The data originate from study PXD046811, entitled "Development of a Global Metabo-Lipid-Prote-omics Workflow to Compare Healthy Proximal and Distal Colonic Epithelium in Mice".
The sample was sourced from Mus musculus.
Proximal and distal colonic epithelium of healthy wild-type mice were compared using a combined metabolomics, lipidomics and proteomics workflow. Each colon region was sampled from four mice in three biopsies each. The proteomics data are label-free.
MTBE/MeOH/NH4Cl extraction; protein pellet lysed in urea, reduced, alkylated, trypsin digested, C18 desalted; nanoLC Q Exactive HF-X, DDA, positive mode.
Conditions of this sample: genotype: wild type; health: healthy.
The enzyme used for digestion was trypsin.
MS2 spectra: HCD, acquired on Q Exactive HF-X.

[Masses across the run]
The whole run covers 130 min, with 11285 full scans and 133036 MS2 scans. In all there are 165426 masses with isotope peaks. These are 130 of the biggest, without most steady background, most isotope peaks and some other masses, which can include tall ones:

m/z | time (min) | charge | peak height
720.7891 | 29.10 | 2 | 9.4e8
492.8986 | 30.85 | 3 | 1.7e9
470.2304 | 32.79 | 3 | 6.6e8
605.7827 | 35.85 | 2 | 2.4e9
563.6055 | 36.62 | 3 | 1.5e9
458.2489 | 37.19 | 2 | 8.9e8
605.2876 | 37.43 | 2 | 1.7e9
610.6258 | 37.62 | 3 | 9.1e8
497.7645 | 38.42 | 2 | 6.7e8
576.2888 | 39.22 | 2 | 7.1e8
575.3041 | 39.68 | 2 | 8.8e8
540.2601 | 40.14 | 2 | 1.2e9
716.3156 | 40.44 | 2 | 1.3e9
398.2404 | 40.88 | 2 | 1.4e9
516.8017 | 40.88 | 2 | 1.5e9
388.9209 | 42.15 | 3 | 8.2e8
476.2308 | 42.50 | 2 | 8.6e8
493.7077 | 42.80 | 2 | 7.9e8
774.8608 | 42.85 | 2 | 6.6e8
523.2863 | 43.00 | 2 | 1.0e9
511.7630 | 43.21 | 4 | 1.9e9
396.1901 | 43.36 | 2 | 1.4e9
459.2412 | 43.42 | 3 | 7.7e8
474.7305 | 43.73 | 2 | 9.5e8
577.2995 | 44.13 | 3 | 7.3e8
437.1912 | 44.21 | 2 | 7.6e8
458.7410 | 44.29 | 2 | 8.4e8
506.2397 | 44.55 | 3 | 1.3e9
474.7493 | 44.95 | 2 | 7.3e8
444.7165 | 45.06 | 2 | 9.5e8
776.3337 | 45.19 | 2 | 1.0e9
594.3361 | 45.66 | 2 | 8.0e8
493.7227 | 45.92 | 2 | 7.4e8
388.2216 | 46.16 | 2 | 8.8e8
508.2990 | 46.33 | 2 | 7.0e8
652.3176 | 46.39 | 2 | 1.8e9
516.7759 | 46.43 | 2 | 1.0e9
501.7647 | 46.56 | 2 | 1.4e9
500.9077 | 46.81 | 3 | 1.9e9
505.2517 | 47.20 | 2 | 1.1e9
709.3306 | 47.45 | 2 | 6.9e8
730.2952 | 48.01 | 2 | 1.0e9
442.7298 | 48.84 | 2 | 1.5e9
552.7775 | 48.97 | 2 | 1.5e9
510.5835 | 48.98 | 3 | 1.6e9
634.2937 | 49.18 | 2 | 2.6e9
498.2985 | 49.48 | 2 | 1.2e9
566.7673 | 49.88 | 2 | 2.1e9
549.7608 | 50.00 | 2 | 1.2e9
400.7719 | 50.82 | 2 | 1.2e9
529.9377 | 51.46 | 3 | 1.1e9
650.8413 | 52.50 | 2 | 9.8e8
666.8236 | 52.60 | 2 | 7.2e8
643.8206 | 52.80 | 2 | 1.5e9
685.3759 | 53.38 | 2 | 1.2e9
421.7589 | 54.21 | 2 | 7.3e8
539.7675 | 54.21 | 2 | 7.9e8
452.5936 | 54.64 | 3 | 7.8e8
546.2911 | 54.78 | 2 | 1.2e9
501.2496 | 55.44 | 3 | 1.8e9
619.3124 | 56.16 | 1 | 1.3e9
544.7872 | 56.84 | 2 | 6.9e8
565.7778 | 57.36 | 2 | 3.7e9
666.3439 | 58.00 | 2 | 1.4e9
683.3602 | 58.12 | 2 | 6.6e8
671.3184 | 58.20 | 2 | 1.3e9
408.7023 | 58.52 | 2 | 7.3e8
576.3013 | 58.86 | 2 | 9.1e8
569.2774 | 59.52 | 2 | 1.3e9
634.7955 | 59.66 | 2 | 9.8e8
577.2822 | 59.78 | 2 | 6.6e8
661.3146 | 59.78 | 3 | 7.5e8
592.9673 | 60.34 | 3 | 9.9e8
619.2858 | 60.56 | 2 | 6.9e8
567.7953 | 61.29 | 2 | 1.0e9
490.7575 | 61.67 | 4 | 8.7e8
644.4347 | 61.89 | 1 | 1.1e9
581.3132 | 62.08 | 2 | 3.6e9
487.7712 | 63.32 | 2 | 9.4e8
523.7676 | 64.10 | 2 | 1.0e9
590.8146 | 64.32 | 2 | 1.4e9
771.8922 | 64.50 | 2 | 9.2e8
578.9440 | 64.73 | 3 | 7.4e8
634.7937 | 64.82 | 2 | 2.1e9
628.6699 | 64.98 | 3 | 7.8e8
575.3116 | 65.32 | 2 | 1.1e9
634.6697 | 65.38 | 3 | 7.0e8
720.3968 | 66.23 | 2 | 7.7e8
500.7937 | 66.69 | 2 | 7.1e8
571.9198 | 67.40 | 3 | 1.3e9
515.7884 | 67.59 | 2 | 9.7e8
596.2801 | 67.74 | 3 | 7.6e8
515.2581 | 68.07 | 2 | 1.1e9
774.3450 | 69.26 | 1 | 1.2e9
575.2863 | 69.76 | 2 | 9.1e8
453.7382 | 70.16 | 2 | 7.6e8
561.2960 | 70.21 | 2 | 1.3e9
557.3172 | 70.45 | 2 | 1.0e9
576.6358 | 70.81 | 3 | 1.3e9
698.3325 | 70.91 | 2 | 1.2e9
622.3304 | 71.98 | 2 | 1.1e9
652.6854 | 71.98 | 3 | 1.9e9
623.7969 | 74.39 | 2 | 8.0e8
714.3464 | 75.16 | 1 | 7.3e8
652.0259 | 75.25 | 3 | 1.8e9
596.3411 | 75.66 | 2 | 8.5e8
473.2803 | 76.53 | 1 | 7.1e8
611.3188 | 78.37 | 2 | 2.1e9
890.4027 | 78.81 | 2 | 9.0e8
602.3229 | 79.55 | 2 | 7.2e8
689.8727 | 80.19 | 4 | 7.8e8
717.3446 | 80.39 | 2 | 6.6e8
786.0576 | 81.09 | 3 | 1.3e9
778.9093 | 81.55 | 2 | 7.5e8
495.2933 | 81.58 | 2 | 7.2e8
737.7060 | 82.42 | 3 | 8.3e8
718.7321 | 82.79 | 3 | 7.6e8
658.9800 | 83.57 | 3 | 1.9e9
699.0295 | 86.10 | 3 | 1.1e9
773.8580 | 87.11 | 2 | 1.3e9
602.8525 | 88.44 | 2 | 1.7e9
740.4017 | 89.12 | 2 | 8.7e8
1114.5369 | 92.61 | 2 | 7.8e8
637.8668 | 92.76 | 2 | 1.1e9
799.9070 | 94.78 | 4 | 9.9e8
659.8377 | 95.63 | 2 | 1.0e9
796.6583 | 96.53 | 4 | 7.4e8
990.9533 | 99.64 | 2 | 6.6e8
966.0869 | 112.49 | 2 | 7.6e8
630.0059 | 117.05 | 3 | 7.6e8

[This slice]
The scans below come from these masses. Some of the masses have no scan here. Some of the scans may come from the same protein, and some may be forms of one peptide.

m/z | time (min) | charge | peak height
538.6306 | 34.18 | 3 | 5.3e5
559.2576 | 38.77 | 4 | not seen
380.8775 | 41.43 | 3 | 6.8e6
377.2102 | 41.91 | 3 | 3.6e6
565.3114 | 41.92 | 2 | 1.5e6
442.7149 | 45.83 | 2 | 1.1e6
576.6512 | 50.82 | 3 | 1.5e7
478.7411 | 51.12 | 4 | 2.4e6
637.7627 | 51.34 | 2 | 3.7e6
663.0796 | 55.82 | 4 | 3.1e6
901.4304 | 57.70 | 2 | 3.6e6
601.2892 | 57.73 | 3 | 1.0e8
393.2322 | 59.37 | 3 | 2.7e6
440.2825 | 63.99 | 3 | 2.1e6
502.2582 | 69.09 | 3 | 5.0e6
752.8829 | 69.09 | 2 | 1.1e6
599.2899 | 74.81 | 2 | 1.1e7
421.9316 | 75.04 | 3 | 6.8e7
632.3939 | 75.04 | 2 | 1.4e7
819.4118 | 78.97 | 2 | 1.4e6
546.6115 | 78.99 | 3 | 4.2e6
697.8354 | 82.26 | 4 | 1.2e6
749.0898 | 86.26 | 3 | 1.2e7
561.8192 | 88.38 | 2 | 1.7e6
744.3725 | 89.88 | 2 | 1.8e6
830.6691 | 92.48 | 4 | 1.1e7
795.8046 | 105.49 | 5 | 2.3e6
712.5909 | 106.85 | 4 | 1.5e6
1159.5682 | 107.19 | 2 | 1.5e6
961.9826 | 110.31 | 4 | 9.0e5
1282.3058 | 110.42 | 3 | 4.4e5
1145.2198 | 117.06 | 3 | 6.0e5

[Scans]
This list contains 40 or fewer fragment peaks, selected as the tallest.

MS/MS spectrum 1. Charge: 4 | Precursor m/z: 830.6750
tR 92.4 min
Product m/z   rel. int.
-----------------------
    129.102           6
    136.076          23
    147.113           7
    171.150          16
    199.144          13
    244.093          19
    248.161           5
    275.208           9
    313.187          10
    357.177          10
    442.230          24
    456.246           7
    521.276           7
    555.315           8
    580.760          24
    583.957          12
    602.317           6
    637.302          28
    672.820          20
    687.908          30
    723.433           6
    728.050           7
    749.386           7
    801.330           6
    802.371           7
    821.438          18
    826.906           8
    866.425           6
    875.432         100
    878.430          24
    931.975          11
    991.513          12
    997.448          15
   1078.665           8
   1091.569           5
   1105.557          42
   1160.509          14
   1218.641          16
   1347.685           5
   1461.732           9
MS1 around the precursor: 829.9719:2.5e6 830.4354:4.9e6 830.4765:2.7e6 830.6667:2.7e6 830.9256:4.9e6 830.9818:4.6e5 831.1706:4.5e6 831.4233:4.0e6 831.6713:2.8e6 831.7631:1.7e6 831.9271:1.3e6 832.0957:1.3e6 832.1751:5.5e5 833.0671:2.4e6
Assignment: SPEEGAETPVYLALLPPDAEGPHGQFVQDKK
P(correct): 90%
Marked peaks: 129.102 -> y1-H2O | 136.076 -> immonium Y | 147.113 -> y1 | 275.208 -> y2 | 583.957 -> y16+++ | 801.330 -> b8 | 826.906 -> y15++ | 866.425 -> y16-H2O++ | 875.432 -> y16++ | 931.975 -> y17++ | 997.448 -> b10 | 1160.509 -> b11

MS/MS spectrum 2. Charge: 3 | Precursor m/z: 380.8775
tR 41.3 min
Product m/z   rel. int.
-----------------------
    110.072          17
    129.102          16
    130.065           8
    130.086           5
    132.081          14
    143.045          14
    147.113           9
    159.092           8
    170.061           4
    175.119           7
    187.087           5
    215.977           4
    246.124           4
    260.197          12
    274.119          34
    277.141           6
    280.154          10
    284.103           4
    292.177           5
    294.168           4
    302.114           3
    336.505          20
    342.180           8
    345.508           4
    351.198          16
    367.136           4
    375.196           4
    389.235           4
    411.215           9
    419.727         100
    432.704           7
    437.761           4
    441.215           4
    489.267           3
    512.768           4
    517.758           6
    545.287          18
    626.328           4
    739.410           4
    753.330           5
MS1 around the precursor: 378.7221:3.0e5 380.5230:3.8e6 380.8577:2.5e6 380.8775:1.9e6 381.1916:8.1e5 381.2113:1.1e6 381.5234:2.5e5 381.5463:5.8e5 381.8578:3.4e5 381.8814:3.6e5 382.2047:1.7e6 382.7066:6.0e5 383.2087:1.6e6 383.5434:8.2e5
Assignment: no reliable match

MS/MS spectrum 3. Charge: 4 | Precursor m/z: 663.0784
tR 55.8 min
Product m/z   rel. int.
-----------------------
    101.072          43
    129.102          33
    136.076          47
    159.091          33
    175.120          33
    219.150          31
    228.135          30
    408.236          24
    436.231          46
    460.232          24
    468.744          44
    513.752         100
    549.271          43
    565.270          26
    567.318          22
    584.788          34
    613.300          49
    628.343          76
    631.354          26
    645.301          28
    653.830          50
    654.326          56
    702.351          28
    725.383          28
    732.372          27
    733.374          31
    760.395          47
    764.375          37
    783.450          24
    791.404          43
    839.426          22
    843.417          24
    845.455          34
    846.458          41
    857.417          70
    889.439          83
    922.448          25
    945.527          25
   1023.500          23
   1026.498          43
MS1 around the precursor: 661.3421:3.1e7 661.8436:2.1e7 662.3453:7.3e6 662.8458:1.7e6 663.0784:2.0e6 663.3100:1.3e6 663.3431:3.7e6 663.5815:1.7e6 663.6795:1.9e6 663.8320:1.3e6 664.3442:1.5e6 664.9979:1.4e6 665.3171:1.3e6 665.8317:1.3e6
Assignment: FVEDTKKGVHAEEGWPNSAYGVTK
P(correct): 60%
Marked peaks: 129.102 -> y1-H2O | 136.076 -> immonium Y | 159.091 -> immonium W | 219.150 -> a2 | 460.232 -> y9-NH3++ | 468.744 -> y9++ | 567.318 -> y5 | 702.351 -> b6-H2O | 725.383 -> y7 | 764.375 -> b14++ | 839.426 -> y8 | 857.417 -> b15++

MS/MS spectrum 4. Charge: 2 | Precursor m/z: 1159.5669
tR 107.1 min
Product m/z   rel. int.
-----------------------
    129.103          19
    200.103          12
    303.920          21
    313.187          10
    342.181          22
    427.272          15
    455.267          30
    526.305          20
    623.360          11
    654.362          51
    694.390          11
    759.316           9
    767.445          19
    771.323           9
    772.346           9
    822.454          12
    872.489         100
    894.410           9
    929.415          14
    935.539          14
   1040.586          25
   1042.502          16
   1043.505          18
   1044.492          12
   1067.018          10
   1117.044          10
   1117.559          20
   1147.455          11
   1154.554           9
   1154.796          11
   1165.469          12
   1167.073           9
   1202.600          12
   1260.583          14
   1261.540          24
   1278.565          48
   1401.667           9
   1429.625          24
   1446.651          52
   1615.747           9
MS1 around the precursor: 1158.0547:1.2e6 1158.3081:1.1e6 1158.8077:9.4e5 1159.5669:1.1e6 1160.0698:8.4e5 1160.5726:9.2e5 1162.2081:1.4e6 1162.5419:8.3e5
Assignment: QC(+57.02)AVYHTSSMLPAPPFIAQIS
P(correct): 90%
Marked peaks: 200.103 -> int(AQ) | 313.187 -> int(IAQ) | 342.181 -> int(MLP) | 455.267 -> int(PPFI) | 654.362 -> int(PPFIAQ) | 759.316 -> b6 | 772.346 -> b14++ | 872.489 -> y8 | 894.410 -> b16++ | 1040.586 -> y10 | 1147.455 -> b10-H2O | 1165.469 -> b10 | 1261.540 -> b11-NH3 | 1278.565 -> b11 | 1429.625 -> b13-NH3 | 1446.651 -> b13

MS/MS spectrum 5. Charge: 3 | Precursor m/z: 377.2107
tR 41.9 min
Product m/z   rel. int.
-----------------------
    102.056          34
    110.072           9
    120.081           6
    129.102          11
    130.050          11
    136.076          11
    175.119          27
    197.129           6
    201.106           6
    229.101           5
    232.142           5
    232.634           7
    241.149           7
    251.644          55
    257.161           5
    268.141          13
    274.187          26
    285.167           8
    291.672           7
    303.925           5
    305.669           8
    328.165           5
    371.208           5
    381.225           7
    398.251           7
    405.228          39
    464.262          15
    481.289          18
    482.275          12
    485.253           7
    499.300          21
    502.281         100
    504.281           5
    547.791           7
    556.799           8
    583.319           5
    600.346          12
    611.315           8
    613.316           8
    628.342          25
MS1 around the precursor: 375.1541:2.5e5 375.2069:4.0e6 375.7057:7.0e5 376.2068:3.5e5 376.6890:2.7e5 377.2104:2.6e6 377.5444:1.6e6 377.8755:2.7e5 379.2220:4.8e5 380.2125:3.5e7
Assignment: QRLTEPMVR
P(correct): 99%
Marked peaks: 102.056 -> immonium E | 175.119 -> y1 | 201.106 -> int(PM-CO) | 229.101 -> int(PM) | 241.149 -> b4-H2O++ | 251.644 -> y4++ | 257.161 -> y2-NH3 | 268.141 -> b2-NH3 | 274.187 -> y2 | 285.167 -> b2 | 305.669 -> b5-H2O++ | 371.208 -> parent-H2O+++ | 381.225 -> b3-NH3 | 398.251 -> b3 | 405.228 -> y3 | 481.289 -> b4-H2O | 482.275 -> b4-NH3 | 485.253 -> y4-NH3 | 499.300 -> b4 | 502.281 -> y4 | 600.346 -> a5 | 611.315 -> b5-NH3 | 613.316 -> y5-H2O | 628.342 -> b5

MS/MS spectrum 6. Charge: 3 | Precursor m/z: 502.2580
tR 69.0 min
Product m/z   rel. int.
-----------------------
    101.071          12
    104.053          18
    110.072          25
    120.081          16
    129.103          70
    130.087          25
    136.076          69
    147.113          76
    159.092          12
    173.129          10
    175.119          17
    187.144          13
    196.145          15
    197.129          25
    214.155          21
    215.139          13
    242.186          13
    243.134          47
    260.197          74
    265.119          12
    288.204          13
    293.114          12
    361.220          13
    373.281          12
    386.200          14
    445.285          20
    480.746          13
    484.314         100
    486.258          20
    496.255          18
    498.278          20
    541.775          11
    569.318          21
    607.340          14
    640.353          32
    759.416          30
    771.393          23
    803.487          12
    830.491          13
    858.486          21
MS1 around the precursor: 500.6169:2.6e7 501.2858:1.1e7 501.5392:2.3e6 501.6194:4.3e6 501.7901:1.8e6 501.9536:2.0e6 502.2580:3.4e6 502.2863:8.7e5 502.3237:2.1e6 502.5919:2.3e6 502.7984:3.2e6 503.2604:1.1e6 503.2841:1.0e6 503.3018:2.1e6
Assignment: QLYESLMAAHVSR
P(correct): 99%
Marked peaks: 101.071 -> a1 | 104.053 -> immonium M | 110.072 -> immonium H | 136.076 -> immonium Y | 175.119 -> y1 | 214.155 -> a2 | 361.220 -> y3 | 386.200 -> y7++ | 486.258 -> y9++ | 496.255 -> parent-H2O+++ | 498.278 -> y4 | 541.775 -> y10-H2O++ | 569.318 -> y5 | 640.353 -> y6 | 771.393 -> y7

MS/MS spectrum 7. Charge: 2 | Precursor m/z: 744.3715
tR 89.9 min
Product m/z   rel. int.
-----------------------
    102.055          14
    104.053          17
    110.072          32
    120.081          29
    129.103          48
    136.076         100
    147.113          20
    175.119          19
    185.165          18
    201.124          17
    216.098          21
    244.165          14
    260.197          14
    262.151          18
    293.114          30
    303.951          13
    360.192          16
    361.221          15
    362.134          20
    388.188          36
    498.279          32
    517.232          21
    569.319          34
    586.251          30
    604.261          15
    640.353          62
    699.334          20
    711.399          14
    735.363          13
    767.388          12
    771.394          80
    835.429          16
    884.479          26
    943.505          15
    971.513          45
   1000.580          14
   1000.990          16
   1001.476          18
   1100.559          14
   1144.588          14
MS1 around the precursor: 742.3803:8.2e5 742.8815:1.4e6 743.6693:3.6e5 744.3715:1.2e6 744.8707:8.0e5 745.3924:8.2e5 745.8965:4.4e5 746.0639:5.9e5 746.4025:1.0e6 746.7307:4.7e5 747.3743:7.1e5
Against scan 6, the neutral mass is about 17.02 Da lighter. Recurring here: scan 6's y1, y3, y4, y5, y6 and y7.
Assignment: (-17.03)-QLYESLMAAHVSR
P(correct): 99%
Marked peaks: 102.055 -> immonium E | 104.053 -> immonium M | 110.072 -> immonium H | 136.076 -> immonium Y | 175.119 -> y1 | 201.124 -> int(SL) | 262.151 -> y2 | 293.114 -> int(YE) | 360.192 -> a3 | 361.221 -> y3 | 388.188 -> b3 | 498.279 -> y4 | 517.232 -> b4 | 569.319 -> y5 | 586.251 -> b5-H2O | 604.261 -> b5 | 640.353 -> y6 | 699.334 -> b6-H2O | 735.363 -> parent-H2O++ | 771.394 -> y7 | 884.479 -> y8 | 971.513 -> y9 | 1100.559 -> y10

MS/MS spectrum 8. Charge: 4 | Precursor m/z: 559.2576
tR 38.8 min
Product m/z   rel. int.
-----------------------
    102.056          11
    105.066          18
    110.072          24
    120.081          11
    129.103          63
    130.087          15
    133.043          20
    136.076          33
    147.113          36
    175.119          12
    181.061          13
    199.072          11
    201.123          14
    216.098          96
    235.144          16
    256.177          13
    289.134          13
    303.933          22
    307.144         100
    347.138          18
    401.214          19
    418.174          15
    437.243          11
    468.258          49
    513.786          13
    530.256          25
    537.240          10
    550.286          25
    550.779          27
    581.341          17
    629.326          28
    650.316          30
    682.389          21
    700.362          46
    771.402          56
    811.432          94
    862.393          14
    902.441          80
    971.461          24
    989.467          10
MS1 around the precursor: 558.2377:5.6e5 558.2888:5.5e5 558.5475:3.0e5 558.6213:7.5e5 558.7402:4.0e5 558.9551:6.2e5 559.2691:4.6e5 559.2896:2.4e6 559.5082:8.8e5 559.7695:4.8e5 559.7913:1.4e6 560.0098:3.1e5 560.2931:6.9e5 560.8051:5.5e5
Assignment: VYHLHSDSYETQNQHYGR
P(correct): 55%
Marked peaks: 102.056 -> immonium E | 110.072 -> immonium H | 136.076 -> immonium Y | 175.119 -> y1 | 235.144 -> a2 | 902.441 -> y7
Probable co-eluting peptide: RVPDITEC(+57.02)K (2+), giving 147.113 -> y1 | 256.177 -> b2 | 307.144 -> y2 | 468.258 -> b4 | 581.341 -> b5 | 650.316 -> y5 | 682.389 -> b6 | 811.432 -> b7 | 862.393 -> y7 | 971.461 -> b8

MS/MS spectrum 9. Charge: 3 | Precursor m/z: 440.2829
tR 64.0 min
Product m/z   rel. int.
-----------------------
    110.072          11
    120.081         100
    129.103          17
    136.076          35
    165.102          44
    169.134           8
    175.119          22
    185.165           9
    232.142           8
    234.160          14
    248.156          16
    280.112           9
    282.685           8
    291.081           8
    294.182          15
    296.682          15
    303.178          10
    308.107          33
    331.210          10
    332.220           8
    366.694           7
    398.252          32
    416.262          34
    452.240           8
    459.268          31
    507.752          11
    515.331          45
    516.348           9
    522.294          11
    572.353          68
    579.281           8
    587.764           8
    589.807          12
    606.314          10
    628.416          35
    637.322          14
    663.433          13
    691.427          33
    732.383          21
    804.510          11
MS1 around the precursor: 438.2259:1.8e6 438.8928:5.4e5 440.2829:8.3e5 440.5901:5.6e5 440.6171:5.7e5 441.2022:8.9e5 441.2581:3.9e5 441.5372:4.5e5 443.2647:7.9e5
Assignment: LRQPPVIVLQR
P(correct): 99%
Marked peaks: 175.119 -> y1 | 248.156 -> b4++ | 294.182 -> int(PPV) | 296.682 -> b5++ | 303.178 -> y2 | 398.252 -> b3 | 416.262 -> y3 | 515.331 -> y4 | 628.416 -> y5 | 663.433 -> a6 | 691.427 -> b6 | 804.510 -> b7

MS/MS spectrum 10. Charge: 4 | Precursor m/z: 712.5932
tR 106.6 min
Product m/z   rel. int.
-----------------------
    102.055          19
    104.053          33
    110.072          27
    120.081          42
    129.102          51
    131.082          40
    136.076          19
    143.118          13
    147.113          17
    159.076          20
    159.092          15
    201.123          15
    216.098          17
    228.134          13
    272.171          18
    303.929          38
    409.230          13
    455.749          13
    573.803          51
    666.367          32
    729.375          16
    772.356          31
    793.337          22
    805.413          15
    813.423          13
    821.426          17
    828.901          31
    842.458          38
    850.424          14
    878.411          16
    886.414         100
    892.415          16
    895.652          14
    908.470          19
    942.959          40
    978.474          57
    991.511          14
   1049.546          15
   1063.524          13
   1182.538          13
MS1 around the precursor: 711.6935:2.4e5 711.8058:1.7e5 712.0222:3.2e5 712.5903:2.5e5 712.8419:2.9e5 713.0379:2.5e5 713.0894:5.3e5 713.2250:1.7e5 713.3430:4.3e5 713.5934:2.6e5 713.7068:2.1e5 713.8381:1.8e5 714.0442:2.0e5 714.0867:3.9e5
Assignment: MPNTFMAVAIDLC(+57.02)DRDSPFGSIHPR
P(correct): 99%
Marked peaks: 104.053 -> immonium M | 110.072 -> immonium H | 120.081 -> immonium F | 201.123 -> int(SI) | 216.098 -> int(NT) | 272.171 -> y2 | 409.230 -> y3 | 455.749 -> y8++ | 666.367 -> y6 | 772.356 -> y13++ | 793.337 -> b7 | 828.901 -> y14++ | 886.414 -> y15++ | 892.415 -> b8 | 942.959 -> y16++ | 978.474 -> y17++ | 1063.524 -> y19++

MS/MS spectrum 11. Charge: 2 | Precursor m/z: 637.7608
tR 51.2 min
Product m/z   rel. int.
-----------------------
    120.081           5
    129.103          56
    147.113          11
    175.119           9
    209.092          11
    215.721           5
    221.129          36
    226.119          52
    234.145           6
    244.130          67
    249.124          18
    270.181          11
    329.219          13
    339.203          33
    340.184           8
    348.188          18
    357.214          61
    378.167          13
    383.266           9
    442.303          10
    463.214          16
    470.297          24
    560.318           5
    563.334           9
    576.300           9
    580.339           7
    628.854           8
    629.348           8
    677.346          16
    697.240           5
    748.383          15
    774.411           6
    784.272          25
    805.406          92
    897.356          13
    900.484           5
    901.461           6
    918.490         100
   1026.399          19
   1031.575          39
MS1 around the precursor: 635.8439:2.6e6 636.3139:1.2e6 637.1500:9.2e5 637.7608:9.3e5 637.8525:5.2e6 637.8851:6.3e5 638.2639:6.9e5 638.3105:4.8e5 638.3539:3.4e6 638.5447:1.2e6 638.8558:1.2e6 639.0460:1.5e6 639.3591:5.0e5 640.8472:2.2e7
Assignment: TFEISC(+57.02)C(+57.02)SDR
P(correct): 99%
Marked peaks: 120.081 -> immonium F | 175.119 -> y1 | 221.129 -> a2 | 249.124 -> b2 | 378.167 -> b3 | 697.240 -> y5 | 784.272 -> y6 | 897.356 -> y7 | 1026.399 -> y8
Probable co-eluting peptide: DKILGATIDNSK (2+), giving 147.113 -> y1 | 234.145 -> y2 | 244.130 -> b2 | 348.188 -> y3 | 357.214 -> b3 | 463.214 -> y4 | 470.297 -> b4 | 576.300 -> y5 | 677.346 -> y6 | 748.383 -> y7 | 805.406 -> y8 | 918.490 -> y9 | 1031.575 -> y10

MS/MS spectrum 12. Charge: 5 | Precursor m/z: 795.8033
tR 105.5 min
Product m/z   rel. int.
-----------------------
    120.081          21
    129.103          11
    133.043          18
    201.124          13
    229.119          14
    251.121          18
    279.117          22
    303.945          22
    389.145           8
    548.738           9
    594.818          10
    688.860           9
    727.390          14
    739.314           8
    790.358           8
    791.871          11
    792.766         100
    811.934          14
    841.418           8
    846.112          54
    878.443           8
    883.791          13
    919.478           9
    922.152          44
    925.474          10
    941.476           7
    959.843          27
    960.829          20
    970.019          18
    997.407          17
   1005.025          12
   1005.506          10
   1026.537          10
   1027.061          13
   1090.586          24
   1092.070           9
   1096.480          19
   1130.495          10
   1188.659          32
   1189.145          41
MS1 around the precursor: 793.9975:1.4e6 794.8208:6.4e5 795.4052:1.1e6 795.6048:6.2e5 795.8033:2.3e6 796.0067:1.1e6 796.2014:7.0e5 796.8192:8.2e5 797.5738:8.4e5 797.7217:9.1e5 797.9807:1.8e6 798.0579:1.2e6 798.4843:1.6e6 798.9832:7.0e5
Assignment: MFMSELSGNVIDIC(+57.02)PVGALTSKPYAFTARPWETRK via the M+2 peak
P(correct): 90%
Marked peaks: 120.081 -> immonium F | 129.103 -> y1-H2O | 133.043 -> immonium C(cam) | 201.124 -> int(LS) | 229.119 -> int(ID) | 251.121 -> a2 | 279.117 -> b2 | 727.390 -> y19+++ | 739.314 -> b6 | 792.766 -> y21+++ | 811.934 -> y13++ | 846.112 -> y22+++ | 883.791 -> y23+++ | 919.478 -> y15++ | 922.152 -> y24+++ | 959.843 -> y25+++ | 970.019 -> y16++ | 997.407 -> b9 | 1026.537 -> y17++ | 1090.586 -> y19++ | 1096.480 -> b10 | 1188.659 -> y21++

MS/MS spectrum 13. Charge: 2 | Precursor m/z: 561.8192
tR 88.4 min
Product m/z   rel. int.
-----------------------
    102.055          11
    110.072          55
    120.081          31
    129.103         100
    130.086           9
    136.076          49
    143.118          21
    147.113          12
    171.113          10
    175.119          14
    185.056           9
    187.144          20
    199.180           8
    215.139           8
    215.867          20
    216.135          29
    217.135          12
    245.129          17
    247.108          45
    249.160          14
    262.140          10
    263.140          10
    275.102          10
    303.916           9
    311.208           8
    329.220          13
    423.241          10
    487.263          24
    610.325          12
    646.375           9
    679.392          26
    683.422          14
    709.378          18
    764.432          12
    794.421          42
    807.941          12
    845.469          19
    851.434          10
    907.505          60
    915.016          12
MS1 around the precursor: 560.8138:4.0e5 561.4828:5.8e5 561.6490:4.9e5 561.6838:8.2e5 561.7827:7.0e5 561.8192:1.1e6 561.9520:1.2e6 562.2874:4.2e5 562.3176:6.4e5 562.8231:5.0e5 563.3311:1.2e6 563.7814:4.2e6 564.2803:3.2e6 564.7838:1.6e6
Assignment: KSIFQKSER
P(correct): 90%
Marked peaks: 102.055 -> immonium E | 120.081 -> immonium F | 175.119 -> y1 | 216.135 -> b2 | 311.208 -> b3-H2O | 329.220 -> b3 | 794.421 -> y6 | 907.505 -> y7

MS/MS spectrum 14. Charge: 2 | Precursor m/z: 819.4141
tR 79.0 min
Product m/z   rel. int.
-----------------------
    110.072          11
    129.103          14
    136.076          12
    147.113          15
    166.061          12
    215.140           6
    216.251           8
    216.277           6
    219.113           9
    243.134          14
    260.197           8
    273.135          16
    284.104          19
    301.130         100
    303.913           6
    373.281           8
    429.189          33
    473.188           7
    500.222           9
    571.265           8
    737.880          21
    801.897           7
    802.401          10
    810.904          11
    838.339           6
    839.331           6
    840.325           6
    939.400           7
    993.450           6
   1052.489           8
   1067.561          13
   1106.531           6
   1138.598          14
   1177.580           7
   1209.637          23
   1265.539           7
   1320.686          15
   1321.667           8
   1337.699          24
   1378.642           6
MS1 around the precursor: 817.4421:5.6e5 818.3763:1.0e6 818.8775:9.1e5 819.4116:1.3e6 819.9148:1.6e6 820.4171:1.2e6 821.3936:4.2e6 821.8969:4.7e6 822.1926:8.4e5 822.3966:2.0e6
Assignment: YHQAASDSYLELLK
P(correct): 99%
Marked peaks: 110.072 -> immonium H | 129.103 -> y1-H2O | 136.076 -> immonium Y | 147.113 -> y1 | 215.140 -> int(LE-CO) | 243.134 -> int(LE) | 260.197 -> y2 | 273.135 -> a2 | 301.130 -> b2 | 373.281 -> y3 | 429.189 -> b3 | 500.222 -> b4 | 571.265 -> b5 | 737.880 -> y13++ | 810.904 -> parent-NH3++ | 1067.561 -> y9 | 1138.598 -> y10 | 1209.637 -> y11 | 1265.539 -> b11 | 1337.699 -> y12

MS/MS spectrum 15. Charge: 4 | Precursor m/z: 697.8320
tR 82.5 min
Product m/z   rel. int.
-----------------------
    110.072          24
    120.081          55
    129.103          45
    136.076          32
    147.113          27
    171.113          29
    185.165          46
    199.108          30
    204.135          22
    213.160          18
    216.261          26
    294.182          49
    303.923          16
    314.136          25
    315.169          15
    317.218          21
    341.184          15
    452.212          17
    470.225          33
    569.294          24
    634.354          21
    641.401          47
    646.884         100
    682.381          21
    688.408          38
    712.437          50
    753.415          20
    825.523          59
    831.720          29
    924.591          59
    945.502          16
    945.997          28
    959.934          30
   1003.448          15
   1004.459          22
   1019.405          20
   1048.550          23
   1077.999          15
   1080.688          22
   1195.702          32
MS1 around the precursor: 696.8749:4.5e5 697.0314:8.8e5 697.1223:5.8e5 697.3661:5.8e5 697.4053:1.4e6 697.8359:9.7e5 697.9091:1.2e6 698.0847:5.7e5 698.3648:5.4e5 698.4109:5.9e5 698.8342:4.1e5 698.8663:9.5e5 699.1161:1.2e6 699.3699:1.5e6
Assignment: SGQRPVMEVFREEEEDSFPKDFK via the M+2 peak
P(correct): 60%
Marked peaks: 120.081 -> immonium F | 129.103 -> y1-H2O | 147.113 -> y1 | 294.182 -> y2 | 634.354 -> y5 | 831.720 -> b21+++ | 959.934 -> b16++ | 1003.448 -> b17++

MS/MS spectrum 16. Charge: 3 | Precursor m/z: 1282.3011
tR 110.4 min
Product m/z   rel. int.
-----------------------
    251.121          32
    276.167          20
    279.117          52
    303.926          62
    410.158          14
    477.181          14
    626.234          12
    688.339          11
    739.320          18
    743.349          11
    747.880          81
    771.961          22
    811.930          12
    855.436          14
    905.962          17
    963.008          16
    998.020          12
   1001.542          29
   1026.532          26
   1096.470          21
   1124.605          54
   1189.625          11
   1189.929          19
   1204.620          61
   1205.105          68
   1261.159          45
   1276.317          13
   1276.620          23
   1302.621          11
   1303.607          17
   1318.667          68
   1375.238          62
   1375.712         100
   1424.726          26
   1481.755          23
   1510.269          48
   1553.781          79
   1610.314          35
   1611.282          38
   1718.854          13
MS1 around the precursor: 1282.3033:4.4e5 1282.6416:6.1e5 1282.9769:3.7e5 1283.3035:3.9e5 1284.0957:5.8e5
Assignment: MFMSELSGNVIDIC(+57.02)PVGALTSKPYAFTARPWETR
P(correct): 99%
Marked peaks: 251.121 -> a2 | 276.167 -> y2 | 279.117 -> b2 | 410.158 -> b3 | 626.234 -> b5 | 688.339 -> y5 | 739.320 -> b6 | 747.880 -> y12++ | 811.930 -> y13++ | 855.436 -> y14++ | 905.962 -> y15++ | 998.020 -> y17++ | 1026.532 -> y18++ | 1096.470 -> b10 | 1124.605 -> y20++ | 1204.620 -> y21++ | 1261.159 -> y22++ | 1276.317 -> parent-H2O+++ | 1276.620 -> parent-NH3+++ | 1318.667 -> y23++ | 1424.726 -> y25++ | 1481.755 -> y26++ | 1510.269 -> y27++ | 1553.781 -> y28++ | 1610.314 -> y29++

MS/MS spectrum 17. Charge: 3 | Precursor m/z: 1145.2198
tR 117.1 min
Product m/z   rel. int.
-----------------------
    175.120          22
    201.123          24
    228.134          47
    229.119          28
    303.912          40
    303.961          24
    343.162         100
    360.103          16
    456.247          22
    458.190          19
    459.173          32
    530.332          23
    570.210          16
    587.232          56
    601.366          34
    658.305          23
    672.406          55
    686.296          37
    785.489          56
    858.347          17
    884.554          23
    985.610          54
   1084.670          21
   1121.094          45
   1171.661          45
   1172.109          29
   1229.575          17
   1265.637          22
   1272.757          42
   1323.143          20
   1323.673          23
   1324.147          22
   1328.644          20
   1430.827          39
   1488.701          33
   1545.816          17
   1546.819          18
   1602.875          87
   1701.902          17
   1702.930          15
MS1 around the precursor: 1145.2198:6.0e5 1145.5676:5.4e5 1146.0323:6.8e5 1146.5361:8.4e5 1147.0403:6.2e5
Assignment: DLNLSDEDGMTPTLLAAYHGNLEALEIIC(+57.02)SR via the M+2 peak
P(correct): 90%
Marked peaks: 175.120 -> y1 | 201.123 -> a2 | 229.119 -> b2 | 343.162 -> b3 | 360.103 -> int(DED) | 456.247 -> b4 | 658.305 -> b6 | 1121.094 -> y20++ | 1265.637 -> y23++ | 1323.143 -> y24++ | 1488.701 -> y27++

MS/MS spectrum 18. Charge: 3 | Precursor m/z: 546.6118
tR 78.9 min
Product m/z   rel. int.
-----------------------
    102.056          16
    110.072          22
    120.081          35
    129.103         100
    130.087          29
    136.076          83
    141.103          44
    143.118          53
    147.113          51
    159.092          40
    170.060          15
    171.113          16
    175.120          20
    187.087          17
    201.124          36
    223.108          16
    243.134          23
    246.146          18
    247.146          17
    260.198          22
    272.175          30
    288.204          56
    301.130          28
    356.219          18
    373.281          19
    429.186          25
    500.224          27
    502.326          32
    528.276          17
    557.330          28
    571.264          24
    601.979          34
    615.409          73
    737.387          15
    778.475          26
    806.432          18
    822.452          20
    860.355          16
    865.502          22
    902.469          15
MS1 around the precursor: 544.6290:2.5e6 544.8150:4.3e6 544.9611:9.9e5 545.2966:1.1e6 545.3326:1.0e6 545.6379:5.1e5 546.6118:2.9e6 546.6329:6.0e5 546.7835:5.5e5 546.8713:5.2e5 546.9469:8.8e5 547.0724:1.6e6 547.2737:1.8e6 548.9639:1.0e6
Same neutral mass as scan 14, at another charge and at about the same time. The peaks in common include scan 14's b2, b3, b4, b5, y1, y2 and y3.
Assignment: YHQAASDSYLELLK
P(correct): 99%
Marked peaks: 102.056 -> immonium E | 110.072 -> immonium H | 129.103 -> y1-H2O | 130.087 -> y1-NH3 | 136.076 -> immonium Y | 147.113 -> y1 | 243.134 -> int(LE) | 260.198 -> y2 | 301.130 -> b2 | 356.219 -> int(LEL) | 373.281 -> y3 | 429.186 -> b3 | 500.224 -> b4 | 502.326 -> y4 | 571.264 -> b5 | 615.409 -> y5 | 778.475 -> y6 | 860.355 -> b8 | 865.502 -> y7

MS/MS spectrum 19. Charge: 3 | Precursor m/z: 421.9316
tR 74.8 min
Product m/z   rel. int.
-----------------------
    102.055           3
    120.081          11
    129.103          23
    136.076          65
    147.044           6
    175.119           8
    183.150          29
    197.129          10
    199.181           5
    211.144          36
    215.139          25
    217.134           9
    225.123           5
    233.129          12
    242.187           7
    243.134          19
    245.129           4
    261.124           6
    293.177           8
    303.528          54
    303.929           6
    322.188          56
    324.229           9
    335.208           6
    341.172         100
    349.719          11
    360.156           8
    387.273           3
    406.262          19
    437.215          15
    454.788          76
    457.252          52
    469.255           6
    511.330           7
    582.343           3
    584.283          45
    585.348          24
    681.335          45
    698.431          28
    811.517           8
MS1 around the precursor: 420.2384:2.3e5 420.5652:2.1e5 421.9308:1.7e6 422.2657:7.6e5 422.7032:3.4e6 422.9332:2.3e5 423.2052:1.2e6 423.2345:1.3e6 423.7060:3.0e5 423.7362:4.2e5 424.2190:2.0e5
Assignment: ELLPLIKPQGR
P(correct): 99%
Marked peaks: 102.055 -> a1 | 175.119 -> y1 | 215.139 -> a2 | 225.123 -> b2-H2O | 243.134 -> b2 | 293.177 -> y5++ | 303.528 -> y8+++ | 324.229 -> int(LLP) | 349.719 -> y6++ | 406.262 -> y7++ | 454.788 -> y8++ | 457.252 -> y4 | 511.330 -> y9++ | 585.348 -> y5 | 698.431 -> y6 | 811.517 -> y7

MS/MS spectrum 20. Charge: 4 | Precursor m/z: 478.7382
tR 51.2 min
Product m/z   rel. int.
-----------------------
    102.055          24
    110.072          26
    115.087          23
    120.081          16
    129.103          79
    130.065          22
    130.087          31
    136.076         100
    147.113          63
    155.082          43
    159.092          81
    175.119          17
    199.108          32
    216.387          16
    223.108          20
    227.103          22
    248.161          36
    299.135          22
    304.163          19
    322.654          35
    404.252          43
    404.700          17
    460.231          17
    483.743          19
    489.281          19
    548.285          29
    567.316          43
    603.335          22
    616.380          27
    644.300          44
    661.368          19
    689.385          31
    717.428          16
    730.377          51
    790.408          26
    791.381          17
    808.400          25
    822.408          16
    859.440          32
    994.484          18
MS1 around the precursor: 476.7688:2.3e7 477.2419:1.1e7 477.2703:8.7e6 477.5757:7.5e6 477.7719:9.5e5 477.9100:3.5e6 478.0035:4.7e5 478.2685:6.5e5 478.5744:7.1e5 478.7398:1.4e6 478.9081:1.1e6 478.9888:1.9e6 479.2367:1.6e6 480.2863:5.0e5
Assignment: KGVHAEEGWPNS(-18.01)AYGVTK
P(correct): 35%
Marked peaks: 102.055 -> immonium E | 110.072 -> immonium H | 129.103 -> y1-H2O | 130.087 -> y1-NH3 | 136.076 -> immonium Y | 147.113 -> y1 | 159.092 -> immonium W | 248.161 -> y2 | 404.252 -> y4 | 404.700 -> b8++ | 567.316 -> y5 | 791.381 -> b8-NH3 | 808.400 -> b8 | 994.484 -> b9

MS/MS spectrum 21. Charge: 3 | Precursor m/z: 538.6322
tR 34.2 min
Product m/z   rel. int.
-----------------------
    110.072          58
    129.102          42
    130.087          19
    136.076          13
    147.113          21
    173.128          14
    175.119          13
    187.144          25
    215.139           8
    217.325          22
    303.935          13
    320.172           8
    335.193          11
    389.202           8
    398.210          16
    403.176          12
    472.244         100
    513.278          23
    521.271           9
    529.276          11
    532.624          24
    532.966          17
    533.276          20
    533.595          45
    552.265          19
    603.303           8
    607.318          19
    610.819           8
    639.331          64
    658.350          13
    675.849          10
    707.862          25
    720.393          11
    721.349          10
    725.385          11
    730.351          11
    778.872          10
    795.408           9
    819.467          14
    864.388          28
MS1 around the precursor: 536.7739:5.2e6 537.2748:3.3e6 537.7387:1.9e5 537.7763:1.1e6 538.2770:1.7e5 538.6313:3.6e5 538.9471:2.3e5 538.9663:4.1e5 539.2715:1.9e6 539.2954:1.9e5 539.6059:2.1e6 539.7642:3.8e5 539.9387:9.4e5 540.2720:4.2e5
Assignment: YRVLSTVHTHSSVK
P(correct): 90%
Marked peaks: 110.072 -> immonium H | 129.102 -> y1-H2O | 130.087 -> y1-NH3 | 136.076 -> immonium Y | 147.113 -> y1 | 320.172 -> b2 | 389.202 -> y7-H2O++ | 398.210 -> y7++ | 532.624 -> parent-H2O+++ | 533.276 -> y10-NH3++ | 658.350 -> y6 | 675.849 -> b12-H2O++ | 720.393 -> b6 | 725.385 -> b13-H2O++ | 795.408 -> y7 | 819.467 -> b7

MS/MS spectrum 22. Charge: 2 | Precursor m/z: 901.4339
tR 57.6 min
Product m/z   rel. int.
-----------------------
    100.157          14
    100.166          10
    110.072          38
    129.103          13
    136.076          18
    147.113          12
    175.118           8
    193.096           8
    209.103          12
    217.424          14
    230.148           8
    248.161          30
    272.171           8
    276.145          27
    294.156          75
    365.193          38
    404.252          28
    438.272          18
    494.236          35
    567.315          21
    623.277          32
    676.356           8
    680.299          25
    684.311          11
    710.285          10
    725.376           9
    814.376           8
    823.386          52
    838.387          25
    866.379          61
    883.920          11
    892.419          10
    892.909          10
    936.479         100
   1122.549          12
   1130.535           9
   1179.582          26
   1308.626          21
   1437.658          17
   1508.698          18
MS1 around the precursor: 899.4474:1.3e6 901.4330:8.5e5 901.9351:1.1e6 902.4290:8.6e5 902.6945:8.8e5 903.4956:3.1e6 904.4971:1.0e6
Assignment: GVHAEEGWPNSAYGVTK
P(correct): 99%
Marked peaks: 110.072 -> immonium H | 129.103 -> a2 | 136.076 -> immonium Y | 147.113 -> y1 | 209.103 -> int(HA) | 230.148 -> y2-H2O | 248.161 -> y2 | 276.145 -> b3-H2O | 294.156 -> b3 | 365.193 -> b4 | 404.252 -> y4 | 494.236 -> b5 | 567.315 -> y5 | 623.277 -> b6 | 680.299 -> b7 | 725.376 -> y7 | 814.376 -> y15-H2O++ | 823.386 -> y15++ | 838.387 -> a8 | 866.379 -> b8 | 892.419 -> parent-H2O++ | 892.909 -> parent-NH3++ | 936.479 -> y9 | 1122.549 -> y10 | 1179.582 -> y11 | 1308.626 -> y12 | 1437.658 -> y13 | 1508.698 -> y14

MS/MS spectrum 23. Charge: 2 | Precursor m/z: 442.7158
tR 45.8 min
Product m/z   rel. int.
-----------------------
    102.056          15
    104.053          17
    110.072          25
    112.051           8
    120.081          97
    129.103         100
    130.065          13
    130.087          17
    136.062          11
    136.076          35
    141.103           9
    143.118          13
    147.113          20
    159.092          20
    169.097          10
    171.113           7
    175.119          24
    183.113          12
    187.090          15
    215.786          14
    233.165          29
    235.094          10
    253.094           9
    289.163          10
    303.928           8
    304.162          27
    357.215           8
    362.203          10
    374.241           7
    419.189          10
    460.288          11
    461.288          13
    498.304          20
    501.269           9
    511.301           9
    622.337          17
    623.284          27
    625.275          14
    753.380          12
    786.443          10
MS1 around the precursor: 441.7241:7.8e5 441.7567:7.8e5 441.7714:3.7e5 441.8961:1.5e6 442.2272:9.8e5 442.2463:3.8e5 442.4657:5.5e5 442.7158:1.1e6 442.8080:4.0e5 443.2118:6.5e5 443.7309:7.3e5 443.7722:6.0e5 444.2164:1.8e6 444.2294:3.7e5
Assignment: MMSLTSSK
P(correct): 80%
Marked peaks: 104.053 -> immonium M | 129.103 -> y1-H2O | 130.087 -> y1-NH3 | 147.113 -> y1 | 235.094 -> a2 | 622.337 -> y6 | 753.380 -> y7

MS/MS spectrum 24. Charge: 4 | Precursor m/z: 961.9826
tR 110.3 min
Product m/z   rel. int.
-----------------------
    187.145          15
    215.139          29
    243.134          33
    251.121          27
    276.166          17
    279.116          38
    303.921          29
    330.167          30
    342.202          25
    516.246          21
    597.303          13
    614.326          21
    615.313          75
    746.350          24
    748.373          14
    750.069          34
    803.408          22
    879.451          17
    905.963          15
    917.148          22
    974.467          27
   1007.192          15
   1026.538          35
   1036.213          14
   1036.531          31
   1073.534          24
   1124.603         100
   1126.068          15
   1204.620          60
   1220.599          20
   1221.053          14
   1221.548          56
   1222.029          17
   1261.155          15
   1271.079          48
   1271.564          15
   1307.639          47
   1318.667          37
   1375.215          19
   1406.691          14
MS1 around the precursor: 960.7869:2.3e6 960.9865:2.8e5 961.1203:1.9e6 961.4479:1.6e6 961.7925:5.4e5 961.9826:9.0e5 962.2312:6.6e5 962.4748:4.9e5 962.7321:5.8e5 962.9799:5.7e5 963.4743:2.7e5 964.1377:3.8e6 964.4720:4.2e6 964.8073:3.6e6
The same neutral mass as scan 16, at another charge and at about the same time. Recurring here: that scan's b2, y2, y15++, y18++, y20++, y21++, y22++ and y23++.
Assignment: MFMSELSGNVIDIC(+57.02)PVGALTSKPYAFTARPWETR
P(correct): 90%
Marked peaks: 187.145 -> int(LT-CO) | 215.139 -> int(LT) | 243.134 -> int(EL) | 251.121 -> a2 | 276.166 -> y2 | 279.116 -> b2 | 330.167 -> int(SEL) | 342.202 -> int(IDI) | 750.069 -> y20+++ | 803.408 -> y21+++ | 879.451 -> y23+++ | 905.963 -> y15++ | 917.148 -> y24+++ | 1007.192 -> y27+++ | 1026.538 -> y18++ | 1036.213 -> y28+++ | 1124.603 -> y20++ | 1204.620 -> y21++ | 1261.155 -> y22++ | 1318.667 -> y23++ | 1375.215 -> y24++ | 1406.691 -> b26-NH3++

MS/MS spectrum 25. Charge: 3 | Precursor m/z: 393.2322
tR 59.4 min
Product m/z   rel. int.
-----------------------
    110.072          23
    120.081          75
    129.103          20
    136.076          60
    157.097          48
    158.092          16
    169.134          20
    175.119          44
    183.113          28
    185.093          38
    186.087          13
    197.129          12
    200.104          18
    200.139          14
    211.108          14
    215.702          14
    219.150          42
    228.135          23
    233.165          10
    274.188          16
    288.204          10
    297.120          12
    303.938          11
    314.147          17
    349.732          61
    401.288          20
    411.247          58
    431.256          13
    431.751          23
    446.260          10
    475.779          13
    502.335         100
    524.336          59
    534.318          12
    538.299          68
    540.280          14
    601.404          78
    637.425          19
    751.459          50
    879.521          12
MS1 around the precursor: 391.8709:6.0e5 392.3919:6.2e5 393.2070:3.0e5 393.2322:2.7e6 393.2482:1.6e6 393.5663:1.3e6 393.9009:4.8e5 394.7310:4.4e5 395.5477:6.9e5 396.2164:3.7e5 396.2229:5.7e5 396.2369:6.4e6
Assignment: LNAQNIIHVR
P(correct): 99%
Marked peaks: 110.072 -> immonium H | 158.092 -> y1-NH3 | 175.119 -> y1 | 200.139 -> a2 | 211.108 -> b2-NH3 | 228.135 -> b2 | 274.188 -> y2 | 314.147 -> int(NAQ) | 411.247 -> y3 | 431.751 -> y7-NH3++ | 475.779 -> y8++ | 524.336 -> y4 | 637.425 -> y5 | 751.459 -> y6 | 879.521 -> y7

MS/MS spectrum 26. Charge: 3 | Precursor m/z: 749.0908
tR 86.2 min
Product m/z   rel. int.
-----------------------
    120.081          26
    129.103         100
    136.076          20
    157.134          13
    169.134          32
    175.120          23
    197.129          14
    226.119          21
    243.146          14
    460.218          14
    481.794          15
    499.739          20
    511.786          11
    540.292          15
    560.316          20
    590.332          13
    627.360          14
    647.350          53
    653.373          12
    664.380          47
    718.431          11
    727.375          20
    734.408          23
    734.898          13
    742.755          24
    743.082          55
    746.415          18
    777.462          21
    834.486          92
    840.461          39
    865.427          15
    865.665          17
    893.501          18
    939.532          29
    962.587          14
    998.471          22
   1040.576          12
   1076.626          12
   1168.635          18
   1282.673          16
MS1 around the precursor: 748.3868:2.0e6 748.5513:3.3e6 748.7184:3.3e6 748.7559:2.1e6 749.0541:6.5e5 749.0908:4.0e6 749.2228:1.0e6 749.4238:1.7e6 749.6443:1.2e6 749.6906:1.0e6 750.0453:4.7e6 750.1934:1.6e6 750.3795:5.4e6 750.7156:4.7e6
Assignment: (+43.01)-SSSRPVALVTGANKGIGFAITR
P(correct): 35%
Marked peaks: 120.081 -> immonium F | 169.134 -> int(PV-CO) | 175.120 -> y1 | 197.129 -> int(PV) | 243.146 -> int(NK) | 481.794 -> y9++ | 590.332 -> y5-NH3 | 647.350 -> y6-NH3 | 653.373 -> y13++ | 664.380 -> y6 | 734.898 -> b15++ | 743.082 -> parent-H2O+++ | 777.462 -> y7 | 834.486 -> y8 | 962.587 -> y9 | 1076.626 -> y10

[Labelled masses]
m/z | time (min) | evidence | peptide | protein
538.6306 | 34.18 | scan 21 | YRVLSTVHTHSSVK | Aimp2
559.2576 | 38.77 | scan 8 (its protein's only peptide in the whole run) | VYHLHSDSYETQNQHYGR (uncertain) | Ipmk, if the peptide is right (rests on one peptide)
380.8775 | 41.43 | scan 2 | unassigned | -
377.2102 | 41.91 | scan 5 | QRLTEPMVR | Ndufs1
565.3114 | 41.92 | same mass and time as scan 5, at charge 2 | QRLTEPMVR | Ndufs1
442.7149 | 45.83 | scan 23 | MMSLTSSK (uncertain) | Htra1, if the peptide is right
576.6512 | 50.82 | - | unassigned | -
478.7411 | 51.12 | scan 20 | KGVHAEEGWPNS(-18.01)AYGVTK (only a guess) | Cbr1, if the peptide is right
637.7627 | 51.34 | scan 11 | TFEISC(+57.02)C(+57.02)SDR | Siae
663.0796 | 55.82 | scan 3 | FVEDTKKGVHAEEGWPNSAYGVTK (uncertain) | Cbr1, if the peptide is right
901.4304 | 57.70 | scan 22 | GVHAEEGWPNSAYGVTK | Cbr1
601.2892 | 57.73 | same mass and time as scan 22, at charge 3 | GVHAEEGWPNSAYGVTK | Cbr1
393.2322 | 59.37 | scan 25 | LNAQNIIHVR | Tspan15
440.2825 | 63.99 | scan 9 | LRQPPVIVLQR | Htra1
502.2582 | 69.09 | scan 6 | QLYESLMAAHVSR | Mix23
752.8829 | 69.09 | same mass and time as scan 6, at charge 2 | QLYESLMAAHVSR | Mix23
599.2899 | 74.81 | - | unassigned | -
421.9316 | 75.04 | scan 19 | ELLPLIKPQGR | Cbr1
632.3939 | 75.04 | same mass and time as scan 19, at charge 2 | ELLPLIKPQGR | Cbr1
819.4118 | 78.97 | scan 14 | YHQAASDSYLELLK | Anks4b
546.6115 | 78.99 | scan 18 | YHQAASDSYLELLK | Anks4b
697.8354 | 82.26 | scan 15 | SGQRPVMEVFREEEEDSFPKDFK via the M+2 peak (uncertain) | Anks4b, if the peptide is right
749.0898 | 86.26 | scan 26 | (+43.01)-SSSRPVALVTGANKGIGFAITR (only a guess) | Cbr1, if the peptide is right
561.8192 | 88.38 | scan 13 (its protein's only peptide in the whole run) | KSIFQKSER | Adarb1 (rests on one peptide)
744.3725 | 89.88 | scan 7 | (-17.03)-QLYESLMAAHVSR | Mix23
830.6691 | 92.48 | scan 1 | SPEEGAETPVYLALLPPDAEGPHGQFVQDKK | Cbr1
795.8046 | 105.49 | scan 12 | MFMSELSGNVIDIC(+57.02)PVGALTSKPYAFTARPWETRK via the M+2 peak | Ndufs1
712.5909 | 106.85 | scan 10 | MPNTFMAVAIDLC(+57.02)DRDSPFGSIHPR | Siae
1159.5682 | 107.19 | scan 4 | QC(+57.02)AVYHTSSMLPAPPFIAQIS | Siae
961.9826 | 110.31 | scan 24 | MFMSELSGNVIDIC(+57.02)PVGALTSKPYAFTARPWETR | Ndufs1
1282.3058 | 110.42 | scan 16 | MFMSELSGNVIDIC(+57.02)PVGALTSKPYAFTARPWETR | Ndufs1
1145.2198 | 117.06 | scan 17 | DLNLSDEDGMTPTLLAAYHGNLEALEIIC(+57.02)SR via the M+2 peak | Anks4b

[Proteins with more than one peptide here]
- Scans 1, 19 and 22: 3 peptides of Carbonyl reductase [NADPH] 1 (Cbr1, P48758). These scans cover residues 124-134, 182-198 and 243-273 of its 277 residues. Scans 3, 20 and 26 may belong here too.
- Scans 4, 10 and 11: 3 peptides of Sialate O-acetylesterase (Siae, P70665). These scans cover residues 381-405, 464-473 and 517-537 of its 541 residues.
- Scans 5, 12, 16 and 24: 3 peptides of NADH-ubiquinone oxidoreductase 75 kDa subunit, mitochondrial (Ndufs1, Q91VD9). These scans cover residues 213-247 and 300-308 of its 727 residues.
- Scans 14, 17 and 18: 2 peptides of Ankyrin repeat and SAM domain-containing protein 4B (Anks4b, Q8K3X6). These scans cover residues 5-18 and 24-54 of its 423 residues. Scan 15 may belong here too.